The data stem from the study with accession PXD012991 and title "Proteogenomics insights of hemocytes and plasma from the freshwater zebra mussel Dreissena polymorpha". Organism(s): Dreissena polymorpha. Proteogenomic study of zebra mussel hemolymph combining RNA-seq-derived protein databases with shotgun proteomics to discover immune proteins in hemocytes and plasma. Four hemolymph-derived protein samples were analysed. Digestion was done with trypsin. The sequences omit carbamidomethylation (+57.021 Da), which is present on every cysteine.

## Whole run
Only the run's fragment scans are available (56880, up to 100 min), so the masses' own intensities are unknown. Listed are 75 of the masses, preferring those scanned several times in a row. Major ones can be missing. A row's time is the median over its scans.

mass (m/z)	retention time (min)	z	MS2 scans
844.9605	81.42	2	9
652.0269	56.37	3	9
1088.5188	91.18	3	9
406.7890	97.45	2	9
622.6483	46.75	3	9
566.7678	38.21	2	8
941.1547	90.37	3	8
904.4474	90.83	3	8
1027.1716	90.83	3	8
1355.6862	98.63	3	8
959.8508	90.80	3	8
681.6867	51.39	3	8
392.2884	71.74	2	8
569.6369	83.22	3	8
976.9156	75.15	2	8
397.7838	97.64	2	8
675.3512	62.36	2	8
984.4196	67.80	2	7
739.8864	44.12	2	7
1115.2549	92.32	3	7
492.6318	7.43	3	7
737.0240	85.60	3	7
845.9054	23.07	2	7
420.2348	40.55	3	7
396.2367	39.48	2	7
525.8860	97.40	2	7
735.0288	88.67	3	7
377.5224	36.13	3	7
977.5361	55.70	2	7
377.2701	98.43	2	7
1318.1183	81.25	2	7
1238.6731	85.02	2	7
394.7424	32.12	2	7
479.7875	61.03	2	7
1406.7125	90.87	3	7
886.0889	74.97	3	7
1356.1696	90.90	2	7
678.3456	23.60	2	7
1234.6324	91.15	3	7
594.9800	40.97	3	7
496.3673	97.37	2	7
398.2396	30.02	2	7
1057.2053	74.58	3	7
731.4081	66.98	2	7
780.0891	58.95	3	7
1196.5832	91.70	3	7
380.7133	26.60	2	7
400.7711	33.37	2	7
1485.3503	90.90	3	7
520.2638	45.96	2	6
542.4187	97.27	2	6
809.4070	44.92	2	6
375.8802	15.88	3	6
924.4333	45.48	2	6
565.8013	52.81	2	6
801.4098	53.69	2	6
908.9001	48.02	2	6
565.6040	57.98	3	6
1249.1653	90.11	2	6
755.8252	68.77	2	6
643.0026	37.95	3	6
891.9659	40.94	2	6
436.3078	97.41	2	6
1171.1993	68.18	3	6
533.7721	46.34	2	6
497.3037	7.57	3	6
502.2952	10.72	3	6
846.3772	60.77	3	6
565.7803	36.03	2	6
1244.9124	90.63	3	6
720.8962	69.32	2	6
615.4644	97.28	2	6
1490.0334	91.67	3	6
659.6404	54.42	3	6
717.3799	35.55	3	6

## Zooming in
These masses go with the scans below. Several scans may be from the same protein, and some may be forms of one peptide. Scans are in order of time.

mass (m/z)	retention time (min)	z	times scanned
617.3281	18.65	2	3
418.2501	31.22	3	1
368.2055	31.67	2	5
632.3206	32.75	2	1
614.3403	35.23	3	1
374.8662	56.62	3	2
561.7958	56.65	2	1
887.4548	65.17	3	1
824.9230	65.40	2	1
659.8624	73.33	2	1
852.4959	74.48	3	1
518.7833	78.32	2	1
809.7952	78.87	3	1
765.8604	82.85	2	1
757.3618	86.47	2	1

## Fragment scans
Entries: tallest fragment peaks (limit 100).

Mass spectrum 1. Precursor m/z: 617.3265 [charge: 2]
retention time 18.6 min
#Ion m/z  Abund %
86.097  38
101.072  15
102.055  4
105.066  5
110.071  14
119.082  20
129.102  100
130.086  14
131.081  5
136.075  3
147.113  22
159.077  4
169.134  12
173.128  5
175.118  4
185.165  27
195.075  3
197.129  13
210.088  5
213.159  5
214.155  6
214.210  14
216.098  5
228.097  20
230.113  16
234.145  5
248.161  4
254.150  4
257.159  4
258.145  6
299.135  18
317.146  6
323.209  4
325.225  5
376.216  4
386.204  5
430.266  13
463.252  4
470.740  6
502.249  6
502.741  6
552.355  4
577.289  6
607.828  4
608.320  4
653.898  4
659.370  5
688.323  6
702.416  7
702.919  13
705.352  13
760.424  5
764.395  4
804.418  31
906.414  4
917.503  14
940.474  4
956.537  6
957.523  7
First choice: ASSAIVQNSTQK
Confidence in the match: 99%
Annotated peaks: {"L/I immonium": 86.097, "Q immonium": 101.072, "y_1-H2O": 129.102, "y_1-NH3": 130.086, "a_2": 131.081, "y_1": 147.113, "b_2": 159.077, "b_3-H2O": 228.097, "y_2-H2O": 257.159, "y_2-NH3": 258.145, "b_4-H2O": 299.135, "b_4": 317.146, "y_3": 376.216, "y_4": 463.252, "y_5": 577.289, "precursor-H2O²⁺": 608.320, "y_6-NH3": 688.323, "y_6": 705.352, "y_7": 804.418, "y_8": 917.503}

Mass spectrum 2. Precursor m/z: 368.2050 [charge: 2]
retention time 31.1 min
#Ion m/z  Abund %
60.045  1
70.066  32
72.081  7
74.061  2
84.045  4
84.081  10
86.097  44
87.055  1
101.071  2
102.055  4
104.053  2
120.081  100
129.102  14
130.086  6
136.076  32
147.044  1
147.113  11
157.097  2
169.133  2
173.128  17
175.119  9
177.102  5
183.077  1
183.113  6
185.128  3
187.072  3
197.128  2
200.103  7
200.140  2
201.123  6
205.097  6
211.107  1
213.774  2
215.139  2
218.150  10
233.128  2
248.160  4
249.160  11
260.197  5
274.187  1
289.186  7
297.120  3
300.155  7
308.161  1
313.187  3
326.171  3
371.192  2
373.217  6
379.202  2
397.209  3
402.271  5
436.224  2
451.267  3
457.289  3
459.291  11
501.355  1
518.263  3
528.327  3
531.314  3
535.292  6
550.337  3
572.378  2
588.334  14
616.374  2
First choice: FGELAAK
Confidence in the match: 99%
Annotated peaks: {"E-H2O immonium": 84.045, "K-NH3 immonium": 84.081, "L/I immonium": 86.097, "E immonium": 102.055, "F immonium": 120.081, "y_1-H2O": 129.102, "y_1-NH3": 130.086, "y_1": 147.113, "a_2": 177.102, "int LA": 185.128, "int GE": 187.072, "y_2-H2O": 200.140, "y_2-NH3": 201.123, "b_2": 205.097, "y_2": 218.150, "y_3": 289.186, "int GEL": 300.155, "int GELA": 371.192, "y_4": 402.271, "b_5": 518.263, "y_5": 531.314, "y_6": 588.334}

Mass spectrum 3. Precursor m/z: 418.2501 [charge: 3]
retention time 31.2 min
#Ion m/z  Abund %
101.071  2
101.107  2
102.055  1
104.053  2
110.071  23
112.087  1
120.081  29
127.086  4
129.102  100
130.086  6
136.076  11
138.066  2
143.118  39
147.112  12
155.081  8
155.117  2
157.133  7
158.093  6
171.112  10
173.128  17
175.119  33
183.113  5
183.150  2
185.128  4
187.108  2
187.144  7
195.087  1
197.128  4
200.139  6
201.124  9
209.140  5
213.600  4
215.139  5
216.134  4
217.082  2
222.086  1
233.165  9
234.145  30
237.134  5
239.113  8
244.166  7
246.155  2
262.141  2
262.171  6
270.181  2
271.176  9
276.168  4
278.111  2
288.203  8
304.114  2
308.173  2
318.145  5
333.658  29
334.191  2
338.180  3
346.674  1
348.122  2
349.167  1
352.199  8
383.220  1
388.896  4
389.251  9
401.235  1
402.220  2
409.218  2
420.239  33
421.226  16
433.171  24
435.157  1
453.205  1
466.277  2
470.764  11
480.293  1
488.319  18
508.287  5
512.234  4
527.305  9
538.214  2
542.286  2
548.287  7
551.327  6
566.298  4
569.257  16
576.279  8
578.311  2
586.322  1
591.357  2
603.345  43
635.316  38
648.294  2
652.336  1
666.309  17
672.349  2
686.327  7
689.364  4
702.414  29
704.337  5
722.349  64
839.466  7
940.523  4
First choice: AKLTHVDVTLR
Confidence in the match: 99%
Annotated peaks: {"K immonium": 101.107, "H immonium": 110.071, "R-NH3 immonium": 112.087, "y_1-NH3": 158.093, "y_1": 175.119, "b_2-NH3": 183.113, "b_2": 200.139, "y_2-NH3": 271.176, "b_5²⁺": 276.168, "y_2": 288.203, "int THV": 338.180, "int LTH": 352.199, "b_7²⁺": 383.220, "y_3": 389.251, "y_7²⁺": 420.239, "int THVD": 453.205, "y_8²⁺": 470.764, "int KLTH": 480.293, "y_4": 488.319, "y_9²⁺": 527.305, "b_5": 551.327, "y_5-NH3": 586.322, "y_10²⁺": 591.357, "y_5": 603.345, "y_6": 702.414, "y_7": 839.466, "y_8": 940.523}

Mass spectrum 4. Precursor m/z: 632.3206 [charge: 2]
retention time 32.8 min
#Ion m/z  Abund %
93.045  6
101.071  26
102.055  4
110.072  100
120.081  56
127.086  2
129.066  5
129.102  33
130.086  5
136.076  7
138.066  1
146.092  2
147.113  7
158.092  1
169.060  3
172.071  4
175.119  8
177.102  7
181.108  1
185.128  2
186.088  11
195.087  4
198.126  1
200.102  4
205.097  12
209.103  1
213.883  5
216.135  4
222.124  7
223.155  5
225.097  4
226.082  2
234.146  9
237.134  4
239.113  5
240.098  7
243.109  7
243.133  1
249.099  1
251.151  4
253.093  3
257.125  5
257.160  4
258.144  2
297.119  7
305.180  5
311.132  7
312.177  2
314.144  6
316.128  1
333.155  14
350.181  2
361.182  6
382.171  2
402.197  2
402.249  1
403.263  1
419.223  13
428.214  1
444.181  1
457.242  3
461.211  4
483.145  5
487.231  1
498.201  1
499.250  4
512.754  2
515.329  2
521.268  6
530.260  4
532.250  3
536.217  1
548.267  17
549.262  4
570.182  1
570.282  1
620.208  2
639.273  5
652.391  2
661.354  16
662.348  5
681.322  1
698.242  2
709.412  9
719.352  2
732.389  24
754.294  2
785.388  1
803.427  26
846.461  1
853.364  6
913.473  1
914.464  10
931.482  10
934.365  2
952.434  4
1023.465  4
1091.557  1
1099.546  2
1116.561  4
First choice: FGQQAALENASK
Confidence in the match: 99%
Annotated peaks: {"Q immonium": 101.071, "E immonium": 102.055, "F immonium": 120.081, "y_1-H2O": 129.102, "y_1-NH3": 130.086, "y_1": 147.113, "int GQ-CO": 158.092, "a_2": 177.102, "int AL": 185.128, "int GQ": 186.088, "int QA": 200.102, "b_2": 205.097, "y_2-H2O": 216.135, "y_2": 234.146, "int LE": 243.133, "int QQ": 257.125, "y_3": 305.180, "int GQQ": 314.144, "b_3-NH3": 316.128, "b_3": 333.155, "y_4-NH3": 402.197, "y_4": 419.223, "int ALEN": 428.214, "b_4-NH3": 444.181, "y_9-H2O²⁺": 457.242, "b_4": 461.211, "y_10-H2O²⁺": 521.268, "y_5-H2O": 530.260, "b_5": 532.250, "y_5": 548.267, "y_6": 661.354, "y_7": 732.389, "y_8": 803.427, "y_9-H2O": 913.473, "y_9-NH3": 914.464, "y_9": 931.482, "y_11-NH3": 1099.546, "y_11": 1116.561}

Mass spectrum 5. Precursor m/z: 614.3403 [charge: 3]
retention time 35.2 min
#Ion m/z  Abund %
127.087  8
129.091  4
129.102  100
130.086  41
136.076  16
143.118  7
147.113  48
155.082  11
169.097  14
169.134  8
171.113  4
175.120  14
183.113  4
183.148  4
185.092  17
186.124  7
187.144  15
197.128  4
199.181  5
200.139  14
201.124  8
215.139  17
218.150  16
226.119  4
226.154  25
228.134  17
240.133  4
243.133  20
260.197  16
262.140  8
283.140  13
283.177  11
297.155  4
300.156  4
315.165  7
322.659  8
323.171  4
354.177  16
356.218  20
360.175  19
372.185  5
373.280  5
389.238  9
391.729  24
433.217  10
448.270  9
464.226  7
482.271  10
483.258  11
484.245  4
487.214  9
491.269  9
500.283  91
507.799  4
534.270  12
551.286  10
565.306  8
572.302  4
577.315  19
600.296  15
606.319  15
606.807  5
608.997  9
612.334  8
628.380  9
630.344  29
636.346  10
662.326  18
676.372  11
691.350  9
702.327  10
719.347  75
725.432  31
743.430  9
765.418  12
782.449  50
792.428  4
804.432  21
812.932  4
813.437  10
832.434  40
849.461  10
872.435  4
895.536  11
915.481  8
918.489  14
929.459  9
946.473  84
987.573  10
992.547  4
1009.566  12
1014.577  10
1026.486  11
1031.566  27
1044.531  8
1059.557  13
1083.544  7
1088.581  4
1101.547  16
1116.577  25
First choice: RFETQGLNIGPKPANAK
Confidence in the match: 99%
Annotated peaks: {"int GP-CO": 127.087, "y_1-H2O": 129.102, "y_1-NH3": 130.086, "int GL-CO": 143.118, "y_1": 147.113, "int GP": 155.082, "int PA": 169.097, "int GL": 171.113, "y_2-H2O": 200.139, "y_2-NH3": 201.124, "y_2": 218.150, "int PK": 226.154, "int LN": 228.134, "int PAN": 283.140, "int GPK": 283.177, "y_3-NH3": 315.165, "b_5-H2O²⁺": 322.659, "int PANA": 354.177, "b_6²⁺": 360.175, "y_8²⁺": 391.729, "b_3": 433.217, "y_9²⁺": 448.270, "y_5-NH3": 483.258, "y_5": 500.283, "b_4": 534.270, "y_6": 628.380, "b_5": 662.326, "a_6": 691.350, "b_6-NH3": 702.327, "b_6": 719.347, "y_7": 725.432, "y_8-NH3": 765.418, "y_8": 782.449, "a_7": 804.432, "b_7": 832.434, "y_9": 895.536, "b_8-NH3": 929.459, "b_8": 946.473, "y_10-NH3": 992.547, "y_10": 1009.566, "a_9": 1031.566, "b_9": 1059.557, "a_10": 1088.581, "b_10": 1116.577}

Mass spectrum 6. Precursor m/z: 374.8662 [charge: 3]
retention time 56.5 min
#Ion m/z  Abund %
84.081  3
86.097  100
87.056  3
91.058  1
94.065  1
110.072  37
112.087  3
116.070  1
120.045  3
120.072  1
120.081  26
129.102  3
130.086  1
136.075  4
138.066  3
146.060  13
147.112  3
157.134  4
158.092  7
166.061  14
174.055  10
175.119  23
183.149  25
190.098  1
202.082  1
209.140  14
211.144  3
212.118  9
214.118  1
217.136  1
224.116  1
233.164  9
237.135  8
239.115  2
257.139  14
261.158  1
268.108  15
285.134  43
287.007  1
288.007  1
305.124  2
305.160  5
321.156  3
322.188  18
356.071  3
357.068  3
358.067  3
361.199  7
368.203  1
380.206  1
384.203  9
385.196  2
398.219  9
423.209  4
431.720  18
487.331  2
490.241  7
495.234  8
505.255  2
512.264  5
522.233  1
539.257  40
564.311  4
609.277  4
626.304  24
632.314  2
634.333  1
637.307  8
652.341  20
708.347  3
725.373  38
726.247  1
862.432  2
First choice: IFHAGKM[Oxidation]FR
Confidence in the match: 95%
Annotated peaks: {"K-NH3 immonium": 84.081, "L/I immonium": 86.097, "H immonium": 110.072, "R-NH3 immonium": 112.087, "F immonium": 120.081, "y_1-NH3": 158.092, "y_1": 175.119, "a_2": 233.164, "int FH-CO": 257.139, "b_2": 261.158, "int FH": 285.134, "y_2-NH3": 305.160, "y_2": 322.188, "b_3-H2O": 380.206, "b_3": 398.219, "y_7-NH3²⁺": 423.209, "y_7²⁺": 431.720, "y_8²⁺": 505.255, "y_5-NH3": 637.307, "y_6-NH3": 708.347, "y_6": 725.373, "y_7": 862.432}

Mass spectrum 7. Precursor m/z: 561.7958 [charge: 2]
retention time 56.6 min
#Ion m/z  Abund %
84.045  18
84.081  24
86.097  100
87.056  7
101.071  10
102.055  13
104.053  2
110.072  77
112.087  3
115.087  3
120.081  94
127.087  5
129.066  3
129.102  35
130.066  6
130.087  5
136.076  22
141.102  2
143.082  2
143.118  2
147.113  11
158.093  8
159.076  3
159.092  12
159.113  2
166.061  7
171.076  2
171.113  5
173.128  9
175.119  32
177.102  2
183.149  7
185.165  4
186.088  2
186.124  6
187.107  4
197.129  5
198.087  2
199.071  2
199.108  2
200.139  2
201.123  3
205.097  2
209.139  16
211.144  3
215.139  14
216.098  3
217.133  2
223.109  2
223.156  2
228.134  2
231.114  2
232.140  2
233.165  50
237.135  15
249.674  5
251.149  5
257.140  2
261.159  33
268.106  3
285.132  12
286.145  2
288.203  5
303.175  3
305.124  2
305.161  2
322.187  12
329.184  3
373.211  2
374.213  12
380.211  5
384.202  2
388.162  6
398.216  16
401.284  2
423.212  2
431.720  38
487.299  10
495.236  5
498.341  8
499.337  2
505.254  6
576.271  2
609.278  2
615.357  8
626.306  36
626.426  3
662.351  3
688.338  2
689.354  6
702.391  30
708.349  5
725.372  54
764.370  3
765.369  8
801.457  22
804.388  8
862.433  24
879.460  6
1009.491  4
The same neutral mass as scan 6, in a different charge state and at about the same time. Recurring here: that scan's b_2, b_3, y_1, y_2, y_6, y_7, y_7²⁺ and y_8²⁺.
First choice: IFHAGKM[Oxidation]FR
Confidence in the match: 85%
Annotated peaks: {"K-NH3 immonium": 84.081, "L/I immonium": 86.097, "int AG-CO": 101.071, "M immonium": 104.053, "H immonium": 110.072, "R-NH3 immonium": 112.087, "F immonium": 120.081, "int AG": 129.066, "y_1-NH3": 158.093, "y_1": 175.119, "int GK": 186.124, "a_2": 233.165, "int FH-CO": 257.140, "b_2": 261.159, "int FH": 285.132, "y_2-NH3": 305.161, "y_2": 322.187, "b_3-H2O": 380.211, "b_3": 398.216, "y_7-NH3²⁺": 423.212, "y_7²⁺": 431.720, "y_8²⁺": 505.254, "y_6-NH3": 708.349, "y_6": 725.372, "y_7": 862.433, "y_8": 1009.491}

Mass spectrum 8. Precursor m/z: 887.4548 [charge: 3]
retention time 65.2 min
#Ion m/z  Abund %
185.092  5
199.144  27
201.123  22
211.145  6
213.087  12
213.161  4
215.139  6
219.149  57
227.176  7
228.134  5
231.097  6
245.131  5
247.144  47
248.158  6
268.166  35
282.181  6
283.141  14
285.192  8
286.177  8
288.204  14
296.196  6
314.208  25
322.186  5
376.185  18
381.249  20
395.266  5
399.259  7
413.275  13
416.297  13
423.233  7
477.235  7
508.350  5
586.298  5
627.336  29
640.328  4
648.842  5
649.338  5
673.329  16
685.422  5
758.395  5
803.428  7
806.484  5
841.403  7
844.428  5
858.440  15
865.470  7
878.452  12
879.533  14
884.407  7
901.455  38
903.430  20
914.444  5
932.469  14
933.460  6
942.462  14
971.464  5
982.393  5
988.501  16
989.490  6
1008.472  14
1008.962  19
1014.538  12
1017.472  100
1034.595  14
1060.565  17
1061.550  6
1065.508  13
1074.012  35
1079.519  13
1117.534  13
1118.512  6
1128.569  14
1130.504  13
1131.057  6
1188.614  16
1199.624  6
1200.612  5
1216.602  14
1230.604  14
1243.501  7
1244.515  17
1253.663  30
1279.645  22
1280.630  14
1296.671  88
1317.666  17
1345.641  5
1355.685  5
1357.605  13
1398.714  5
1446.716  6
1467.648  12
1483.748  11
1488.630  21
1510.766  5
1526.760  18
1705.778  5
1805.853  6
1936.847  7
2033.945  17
First choice: VVSLILPMTEEEEQKEEEELKR as its M+2 isotope
Confidence in the match: 99%
Annotated peaks: {"b_2": 199.144, "b_3-H2O": 268.166, "b_3": 286.177, "int SLI-H2O": 296.196, "int SLI": 314.208, "b_4-H2O": 381.249, "b_4": 399.259, "int VSLI": 413.275, "y_3": 416.297, "y_9-NH3²⁺": 586.298, "y_6": 803.428, "y_14²⁺": 903.430, "y_7-H2O": 914.444, "y_7": 932.469, "y_16-H2O²⁺": 1008.472, "y_16-NH3²⁺": 1008.962, "y_16²⁺": 1017.472, "y_8": 1060.565, "y_17-NH3²⁺": 1065.508, "y_17²⁺": 1074.012, "y_9": 1188.614, "y_20²⁺": 1230.604, "y_10": 1317.666, "y_11": 1446.716, "y_14": 1805.853, "y_15": 1936.847, "y_16": 2033.945}

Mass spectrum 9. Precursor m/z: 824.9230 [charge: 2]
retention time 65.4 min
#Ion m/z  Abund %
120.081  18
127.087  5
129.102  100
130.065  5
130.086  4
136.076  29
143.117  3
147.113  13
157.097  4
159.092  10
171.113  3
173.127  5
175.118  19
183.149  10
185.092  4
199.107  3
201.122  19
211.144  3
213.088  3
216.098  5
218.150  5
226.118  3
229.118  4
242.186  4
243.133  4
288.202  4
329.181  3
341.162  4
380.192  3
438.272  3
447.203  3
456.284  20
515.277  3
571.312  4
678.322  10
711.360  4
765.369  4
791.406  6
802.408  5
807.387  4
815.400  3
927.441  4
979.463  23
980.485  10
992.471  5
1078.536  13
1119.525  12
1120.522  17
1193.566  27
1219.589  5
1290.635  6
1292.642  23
First choice: DLKVDVGMLSNCVAK
Confidence in the match: 99%
Annotated peaks: {"y_1-H2O": 129.102, "y_1-NH3": 130.086, "y_1": 147.113, "a_2": 201.122, "y_2": 218.150, "b_2": 229.118, "b_4-H2O": 438.272, "b_4": 456.284, "b_5": 571.312, "y_6": 678.322, "y_7": 791.406, "y_9": 979.463, "y_10": 1078.536, "y_11": 1193.566, "y_12": 1292.642}

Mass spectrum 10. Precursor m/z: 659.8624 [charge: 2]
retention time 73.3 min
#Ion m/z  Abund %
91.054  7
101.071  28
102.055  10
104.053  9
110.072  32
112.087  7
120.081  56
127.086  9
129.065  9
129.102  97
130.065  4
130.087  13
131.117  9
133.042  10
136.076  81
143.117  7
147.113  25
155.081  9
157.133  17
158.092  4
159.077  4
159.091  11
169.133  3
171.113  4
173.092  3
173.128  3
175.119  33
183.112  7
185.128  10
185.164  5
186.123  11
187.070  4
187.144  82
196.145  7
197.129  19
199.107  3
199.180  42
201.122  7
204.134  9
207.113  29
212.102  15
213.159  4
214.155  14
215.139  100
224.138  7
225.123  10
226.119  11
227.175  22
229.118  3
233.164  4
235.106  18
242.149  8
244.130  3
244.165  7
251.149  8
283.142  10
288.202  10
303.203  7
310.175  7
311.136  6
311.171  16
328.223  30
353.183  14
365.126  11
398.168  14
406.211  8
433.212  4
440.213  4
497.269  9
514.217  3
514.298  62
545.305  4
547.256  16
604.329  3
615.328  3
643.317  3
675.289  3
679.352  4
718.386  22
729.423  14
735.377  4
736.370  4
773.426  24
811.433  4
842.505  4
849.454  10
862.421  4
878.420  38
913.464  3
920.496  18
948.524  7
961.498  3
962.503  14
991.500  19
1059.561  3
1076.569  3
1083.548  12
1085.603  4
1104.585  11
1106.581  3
First choice: TLLICGFPNVGK
Confidence in the match: 99%
Annotated peaks: {"F immonium": 120.081, "y_1-H2O": 129.102, "y_1-NH3": 130.087, "C(cam) immonium": 133.042, "y_1": 147.113, "y_2-H2O": 186.123, "a_2": 187.144, "b_2-H2O": 197.129, "y_2": 204.134, "b_2": 215.139, "y_3": 303.203, "int PNV": 311.171, "b_3": 328.223, "int CGF": 365.126, "y_5-NH3": 497.269, "y_5": 514.298, "y_7": 718.386, "y_8": 878.420, "y_9": 991.500, "y_10": 1104.585}

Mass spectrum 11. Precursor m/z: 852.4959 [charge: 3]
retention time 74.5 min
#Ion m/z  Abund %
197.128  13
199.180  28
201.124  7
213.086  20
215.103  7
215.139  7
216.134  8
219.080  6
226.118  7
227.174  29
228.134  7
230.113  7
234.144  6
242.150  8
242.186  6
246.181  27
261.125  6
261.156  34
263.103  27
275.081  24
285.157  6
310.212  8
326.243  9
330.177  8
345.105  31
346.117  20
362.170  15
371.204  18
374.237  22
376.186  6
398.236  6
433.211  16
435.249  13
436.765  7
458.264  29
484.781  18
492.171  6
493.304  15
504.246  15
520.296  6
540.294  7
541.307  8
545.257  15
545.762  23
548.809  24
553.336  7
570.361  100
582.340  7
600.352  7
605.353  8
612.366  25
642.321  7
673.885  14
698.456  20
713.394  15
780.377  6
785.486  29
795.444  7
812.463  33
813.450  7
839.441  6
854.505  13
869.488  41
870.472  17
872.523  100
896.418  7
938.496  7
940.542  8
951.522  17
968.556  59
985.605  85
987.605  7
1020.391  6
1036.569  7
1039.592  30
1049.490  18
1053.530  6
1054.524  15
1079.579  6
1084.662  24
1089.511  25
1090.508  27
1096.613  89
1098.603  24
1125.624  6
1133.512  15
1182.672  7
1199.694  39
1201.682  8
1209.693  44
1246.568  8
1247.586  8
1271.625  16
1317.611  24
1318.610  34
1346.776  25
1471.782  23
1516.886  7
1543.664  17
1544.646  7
First choice: KLTQQNVGVAGLFDVLSSKPVLNK
Confidence in the match: 90%
Annotated peaks: {"int PV": 197.128, "int LS": 201.124, "int DV": 215.103, "int LT": 215.139, "int SK": 216.134, "int LN": 228.134, "int TQ": 230.113, "int AGL": 242.150, "b_2": 242.186, "y_2": 261.156, "int FD": 263.103, "int GVAG": 285.157, "int PVL": 310.212, "int FDV": 362.170, "y_3": 374.237, "int LFD": 376.186, "int GLFD": 433.211, "b_8²⁺": 435.249, "y_8²⁺": 436.765, "b_9²⁺": 484.781, "y_9²⁺": 493.304, "b_10²⁺": 520.296, "b_11-NH3²⁺": 540.294, "b_11²⁺": 548.809, "y_5-NH3": 553.336, "y_5": 570.361, "y_11²⁺": 600.352, "b_12²⁺": 605.353, "y_12²⁺": 673.885, "y_6": 698.456, "b_6": 713.394, "y_7": 785.486, "b_7-NH3": 795.444, "b_7": 812.463, "y_8-H2O": 854.505, "b_8": 869.488, "y_8": 872.523, "b_9-NH3": 951.522, "b_9": 968.556, "y_9": 985.605, "b_10": 1039.592, "b_11-NH3": 1079.579, "y_10": 1084.662, "b_11": 1096.613, "y_21-NH3²⁺": 1098.603, "y_11-NH3": 1182.672, "y_11": 1199.694, "b_12": 1209.693, "y_12": 1346.776, "b_14": 1471.782, "y_14": 1516.886}

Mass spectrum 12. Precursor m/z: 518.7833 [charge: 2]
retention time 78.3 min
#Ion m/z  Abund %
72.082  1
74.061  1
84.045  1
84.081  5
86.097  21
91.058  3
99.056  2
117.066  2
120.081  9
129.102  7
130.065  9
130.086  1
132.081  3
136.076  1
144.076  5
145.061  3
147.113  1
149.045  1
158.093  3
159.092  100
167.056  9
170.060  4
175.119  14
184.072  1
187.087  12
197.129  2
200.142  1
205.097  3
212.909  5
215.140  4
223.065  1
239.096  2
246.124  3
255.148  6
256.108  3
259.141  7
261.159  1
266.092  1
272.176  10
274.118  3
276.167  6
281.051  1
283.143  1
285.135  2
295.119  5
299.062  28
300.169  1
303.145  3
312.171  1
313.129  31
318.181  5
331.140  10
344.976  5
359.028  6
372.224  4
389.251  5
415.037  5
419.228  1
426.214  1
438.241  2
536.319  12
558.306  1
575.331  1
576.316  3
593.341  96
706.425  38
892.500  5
First choice: GSWLGFLTR
Confidence in the match: 99%
Annotated peaks: {"T immonium": 74.061, "L/I immonium": 86.097, "a_2": 117.066, "F immonium": 120.081, "b_2": 145.061, "y_1-NH3": 158.093, "W immonium": 159.092, "y_1": 175.119, "int LT-H2O": 197.129, "int GF": 205.097, "int LT": 215.140, "int SW-CO": 246.124, "int SW-H2O": 256.108, "y_2-NH3": 259.141, "int FL": 261.159, "int WL-CO": 272.176, "int SW": 274.118, "y_2": 276.167, "int WL": 300.169, "a_3": 303.145, "b_3-H2O": 313.129, "int LGF": 318.181, "b_3": 331.140, "y_3-NH3": 372.224, "y_3": 389.251, "int GFLT": 419.228, "b_4-H2O": 426.214, "y_7-NH3²⁺": 438.241, "y_4": 536.319, "y_5-H2O": 575.331, "y_5-NH3": 576.316, "y_5": 593.341, "y_6": 706.425, "y_7": 892.500}

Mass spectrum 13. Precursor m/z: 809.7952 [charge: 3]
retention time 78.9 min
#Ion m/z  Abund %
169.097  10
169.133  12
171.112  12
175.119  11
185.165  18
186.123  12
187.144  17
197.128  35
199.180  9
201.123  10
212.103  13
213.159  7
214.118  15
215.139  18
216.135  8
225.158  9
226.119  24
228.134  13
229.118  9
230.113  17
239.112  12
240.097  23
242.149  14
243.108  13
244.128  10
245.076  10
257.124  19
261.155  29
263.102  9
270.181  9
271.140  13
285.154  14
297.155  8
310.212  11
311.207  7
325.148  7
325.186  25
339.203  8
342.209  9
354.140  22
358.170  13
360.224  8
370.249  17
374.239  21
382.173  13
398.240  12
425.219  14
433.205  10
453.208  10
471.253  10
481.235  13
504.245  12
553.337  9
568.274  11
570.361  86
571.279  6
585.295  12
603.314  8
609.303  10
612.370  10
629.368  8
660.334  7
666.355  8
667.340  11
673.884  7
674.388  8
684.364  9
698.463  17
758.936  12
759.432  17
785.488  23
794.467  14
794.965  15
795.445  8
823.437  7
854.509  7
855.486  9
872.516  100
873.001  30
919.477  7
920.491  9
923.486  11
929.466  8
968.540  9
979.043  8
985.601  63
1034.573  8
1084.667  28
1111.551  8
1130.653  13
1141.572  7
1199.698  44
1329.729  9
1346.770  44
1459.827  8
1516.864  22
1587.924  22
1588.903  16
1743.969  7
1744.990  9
Compared with scan 11, the neutral mass is about 128.10 Da lighter. The peaks in common include that scan's y_7, y_8, y_9, y_10, y_11, y_12, y_12²⁺ and y_14. Moved by the same mass: that scan's b_6 to 585.295 (b_5 here), b_7 to 684.364 (b_6 here).
First choice: LTQQNVGVAGLFDVLSSKPVLNK
Confidence in the match: 99%
Annotated peaks: {"int VA": 171.112, "int VL-CO": 185.165, "int NV-CO": 186.123, "a_2": 187.144, "b_2-H2O": 197.128, "int LS": 201.123, "int TQ-H2O": 212.103, "int VL": 213.159, "int NV": 214.118, "b_2": 215.139, "int SK": 216.135, "int LN": 228.134, "int TQ": 230.113, "int AGL": 242.149, "int QN": 243.108, "y_2-NH3": 244.128, "int QQ": 257.124, "y_2": 261.155, "int FD": 263.102, "int NVG": 271.140, "int GVAG": 285.154, "int PVL": 310.212, "b_3-H2O": 325.186, "int TQQ": 358.170, "y_3": 374.239, "int GLFD": 433.205, "b_4": 471.253, "y_5-NH3": 553.337, "b_5-NH3": 568.274, "y_5": 570.361, "b_5": 585.295, "b_6-H2O": 666.355, "b_6-NH3": 667.340, "y_12²⁺": 673.884, "y_12²⁺ isotope": 674.388, "b_6": 684.364, "y_6": 698.463, "y_14²⁺": 758.936, "y_14²⁺ isotope": 759.432, "y_7": 785.488, "y_15²⁺": 794.467, "y_15²⁺ isotope": 794.965, "b_8-NH3": 823.437, "y_8-H2O": 854.509, "y_8-NH3": 855.486, "y_8": 872.516, "b_18-H2O²⁺": 920.491, "y_19²⁺": 979.043, "y_9": 985.601, "y_20-NH3²⁺": 1034.573, "y_10": 1084.667, "y_11": 1199.698, "y_12-NH3": 1329.729, "y_12": 1346.770, "y_13": 1459.827, "y_14": 1516.864, "y_15": 1587.924, "y_17": 1743.969}

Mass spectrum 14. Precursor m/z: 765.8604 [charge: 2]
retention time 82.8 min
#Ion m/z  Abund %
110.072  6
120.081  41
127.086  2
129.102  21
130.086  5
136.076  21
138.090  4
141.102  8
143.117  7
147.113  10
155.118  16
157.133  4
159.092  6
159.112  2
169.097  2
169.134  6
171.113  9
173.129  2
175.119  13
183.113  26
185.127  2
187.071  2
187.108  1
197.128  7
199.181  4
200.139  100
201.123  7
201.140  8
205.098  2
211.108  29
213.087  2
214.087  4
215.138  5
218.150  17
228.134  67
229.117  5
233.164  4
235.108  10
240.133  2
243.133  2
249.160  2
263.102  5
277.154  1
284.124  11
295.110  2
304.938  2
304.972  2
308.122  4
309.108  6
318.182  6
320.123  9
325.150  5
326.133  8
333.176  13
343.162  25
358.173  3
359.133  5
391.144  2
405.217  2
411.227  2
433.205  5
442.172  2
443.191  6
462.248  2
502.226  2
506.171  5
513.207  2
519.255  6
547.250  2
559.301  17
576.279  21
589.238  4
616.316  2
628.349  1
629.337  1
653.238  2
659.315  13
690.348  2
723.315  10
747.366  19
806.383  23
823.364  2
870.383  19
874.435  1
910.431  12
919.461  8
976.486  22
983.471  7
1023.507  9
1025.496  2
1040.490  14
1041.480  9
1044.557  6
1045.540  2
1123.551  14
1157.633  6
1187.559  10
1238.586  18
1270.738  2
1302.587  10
First choice: NLDFGLFM[Oxidation]GWDAK as its M+1 isotope
Confidence in the match: 99%
Annotated peaks: {"F immonium": 120.081, "y_1-H2O": 129.102, "y_1-NH3": 130.086, "int GL-CO": 143.117, "y_1": 147.113, "W immonium": 159.092, "int GL": 171.113, "int DA": 187.071, "a_2": 200.139, "y_2-NH3": 201.123, "a_2 isotope": 201.140, "int FG": 205.098, "b_2-NH3": 211.108, "y_2": 218.150, "b_2": 228.134, "int LD": 229.117, "int DF-CO": 235.108, "int DF": 263.102, "int FM[Oxidation]": 295.110, "int FGL": 318.182, "int DFG": 320.123, "b_3-H2O": 325.150, "b_3-NH3": 326.133, "y_3": 333.176, "b_3": 343.162, "int GWD": 359.133, "int M[Oxidation]GW": 391.144, "int LDFG": 433.205, "y_4-NH3": 502.226, "int M[Oxidation]GWD": 506.171, "y_4": 519.255, "b_5": 547.250, "y_5": 576.279, "y_6-CH4SO": 659.315, "y_6": 723.315, "y_7-CH4SO": 806.383, "y_7": 870.383, "y_9-CH4SO": 976.486, "y_8": 983.471, "y_9": 1040.490, "y_10": 1187.559, "y_11-CH4SO": 1238.586, "y_11": 1302.587}

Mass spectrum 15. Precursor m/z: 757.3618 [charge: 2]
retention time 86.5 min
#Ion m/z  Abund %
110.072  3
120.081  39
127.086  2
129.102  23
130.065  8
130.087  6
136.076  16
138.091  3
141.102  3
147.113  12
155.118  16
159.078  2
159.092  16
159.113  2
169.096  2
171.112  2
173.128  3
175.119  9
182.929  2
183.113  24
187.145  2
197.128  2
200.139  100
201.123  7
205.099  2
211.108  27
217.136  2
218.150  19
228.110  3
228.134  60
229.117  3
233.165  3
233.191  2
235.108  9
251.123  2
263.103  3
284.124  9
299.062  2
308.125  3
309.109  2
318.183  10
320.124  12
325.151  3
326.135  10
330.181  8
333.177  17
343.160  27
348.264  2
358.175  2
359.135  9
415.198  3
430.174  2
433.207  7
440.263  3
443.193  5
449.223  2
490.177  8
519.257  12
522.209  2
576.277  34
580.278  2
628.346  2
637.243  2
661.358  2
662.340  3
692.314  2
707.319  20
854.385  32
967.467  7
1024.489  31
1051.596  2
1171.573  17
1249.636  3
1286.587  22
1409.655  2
First choice: NLDFGLFMGWDAK
Confidence in the match: 99%
Annotated peaks: {"F immonium": 120.081, "y_1-H2O": 129.102, "y_1-NH3": 130.087, "y_1": 147.113, "W immonium": 159.092, "int GL": 171.112, "a_2": 200.139, "y_2-NH3": 201.123, "int FG": 205.099, "b_2-NH3": 211.108, "y_2": 218.150, "b_2": 228.134, "int LD": 229.117, "int DF-CO": 235.108, "int DF": 263.103, "int FGL": 318.183, "int DFG": 320.124, "b_3-H2O": 325.151, "b_3-NH3": 326.135, "y_3": 333.177, "b_3": 343.160, "int GWD": 359.135, "int GWDA": 430.174, "int LDFG": 433.207, "int GLFM": 449.223, "int MGWD": 490.177, "y_4": 519.257, "y_5": 576.277, "y_6": 707.319, "y_7": 854.385, "y_8": 967.467, "y_9": 1024.489, "y_11": 1286.587}

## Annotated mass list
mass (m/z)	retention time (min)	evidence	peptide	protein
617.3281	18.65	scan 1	ASSAIVQNSTQK	FYN-binding protein (A0A9D3YDM2)
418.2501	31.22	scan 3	AKLTHVDVTLR	FYN-binding protein (A0A9D3YDM2)
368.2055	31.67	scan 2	FGELAAK	FYN-binding protein (A0A9D3YDM2)
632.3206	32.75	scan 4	FGQQAALENASK	FYN-binding protein (A0A9D3YDM2)
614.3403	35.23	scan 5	RFETQGLNIGPKPANAK	FYN-binding protein (A0A9D3YDM2)
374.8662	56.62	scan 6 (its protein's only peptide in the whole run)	IFHAGKM[Oxidation]FR	Amine oxidase (A0A9D4K9S2) (rests on one peptide)
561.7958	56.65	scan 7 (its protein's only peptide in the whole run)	IFHAGKM[Oxidation]FR	Amine oxidase (A0A9D4K9S2) (rests on one peptide)
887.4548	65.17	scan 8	VVSLILPMTEEEEQKEEEELKR as its M+2 isotope	FYN-binding protein (A0A9D3YDM2)
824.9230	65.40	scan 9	DLKVDVGMLSNCVAK	FYN-binding protein (A0A9D3YDM2)
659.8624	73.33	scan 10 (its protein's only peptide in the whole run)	TLLICGFPNVGK	Nucleolar GTP-binding protein 1 (A0A9D3YR05) (rests on one peptide)
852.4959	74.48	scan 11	KLTQQNVGVAGLFDVLSSKPVLNK	Acid ceramidase (A0A9D4K9A5)
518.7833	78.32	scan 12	GSWLGFLTR	Acid ceramidase (A0A9D4K9A5)
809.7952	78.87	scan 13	LTQQNVGVAGLFDVLSSKPVLNK	Acid ceramidase (A0A9D4K9A5)
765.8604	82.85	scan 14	NLDFGLFM[Oxidation]GWDAK as its M+1 isotope	Acid ceramidase (A0A9D4K9A5)
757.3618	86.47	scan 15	NLDFGLFMGWDAK	Acid ceramidase (A0A9D4K9A5)

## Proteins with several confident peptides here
- Scans 1, 2, 3, 4, 5, 8 and 9: 7 peptides of FYN-binding protein (DPMN_083797, A0A9D3YDM2). These scans cover residues 28-44, 94-105, 186-204, 251-261, 355-376 and 501-515 of its 621 residues.
- Scans 11, 12, 13, 14 and 15: 4 peptides of Acid ceramidase (DPMN_108681, A0A9D4K9A5). These scans cover residues 168-180, 253-261 and 350-373 of its 402 residues.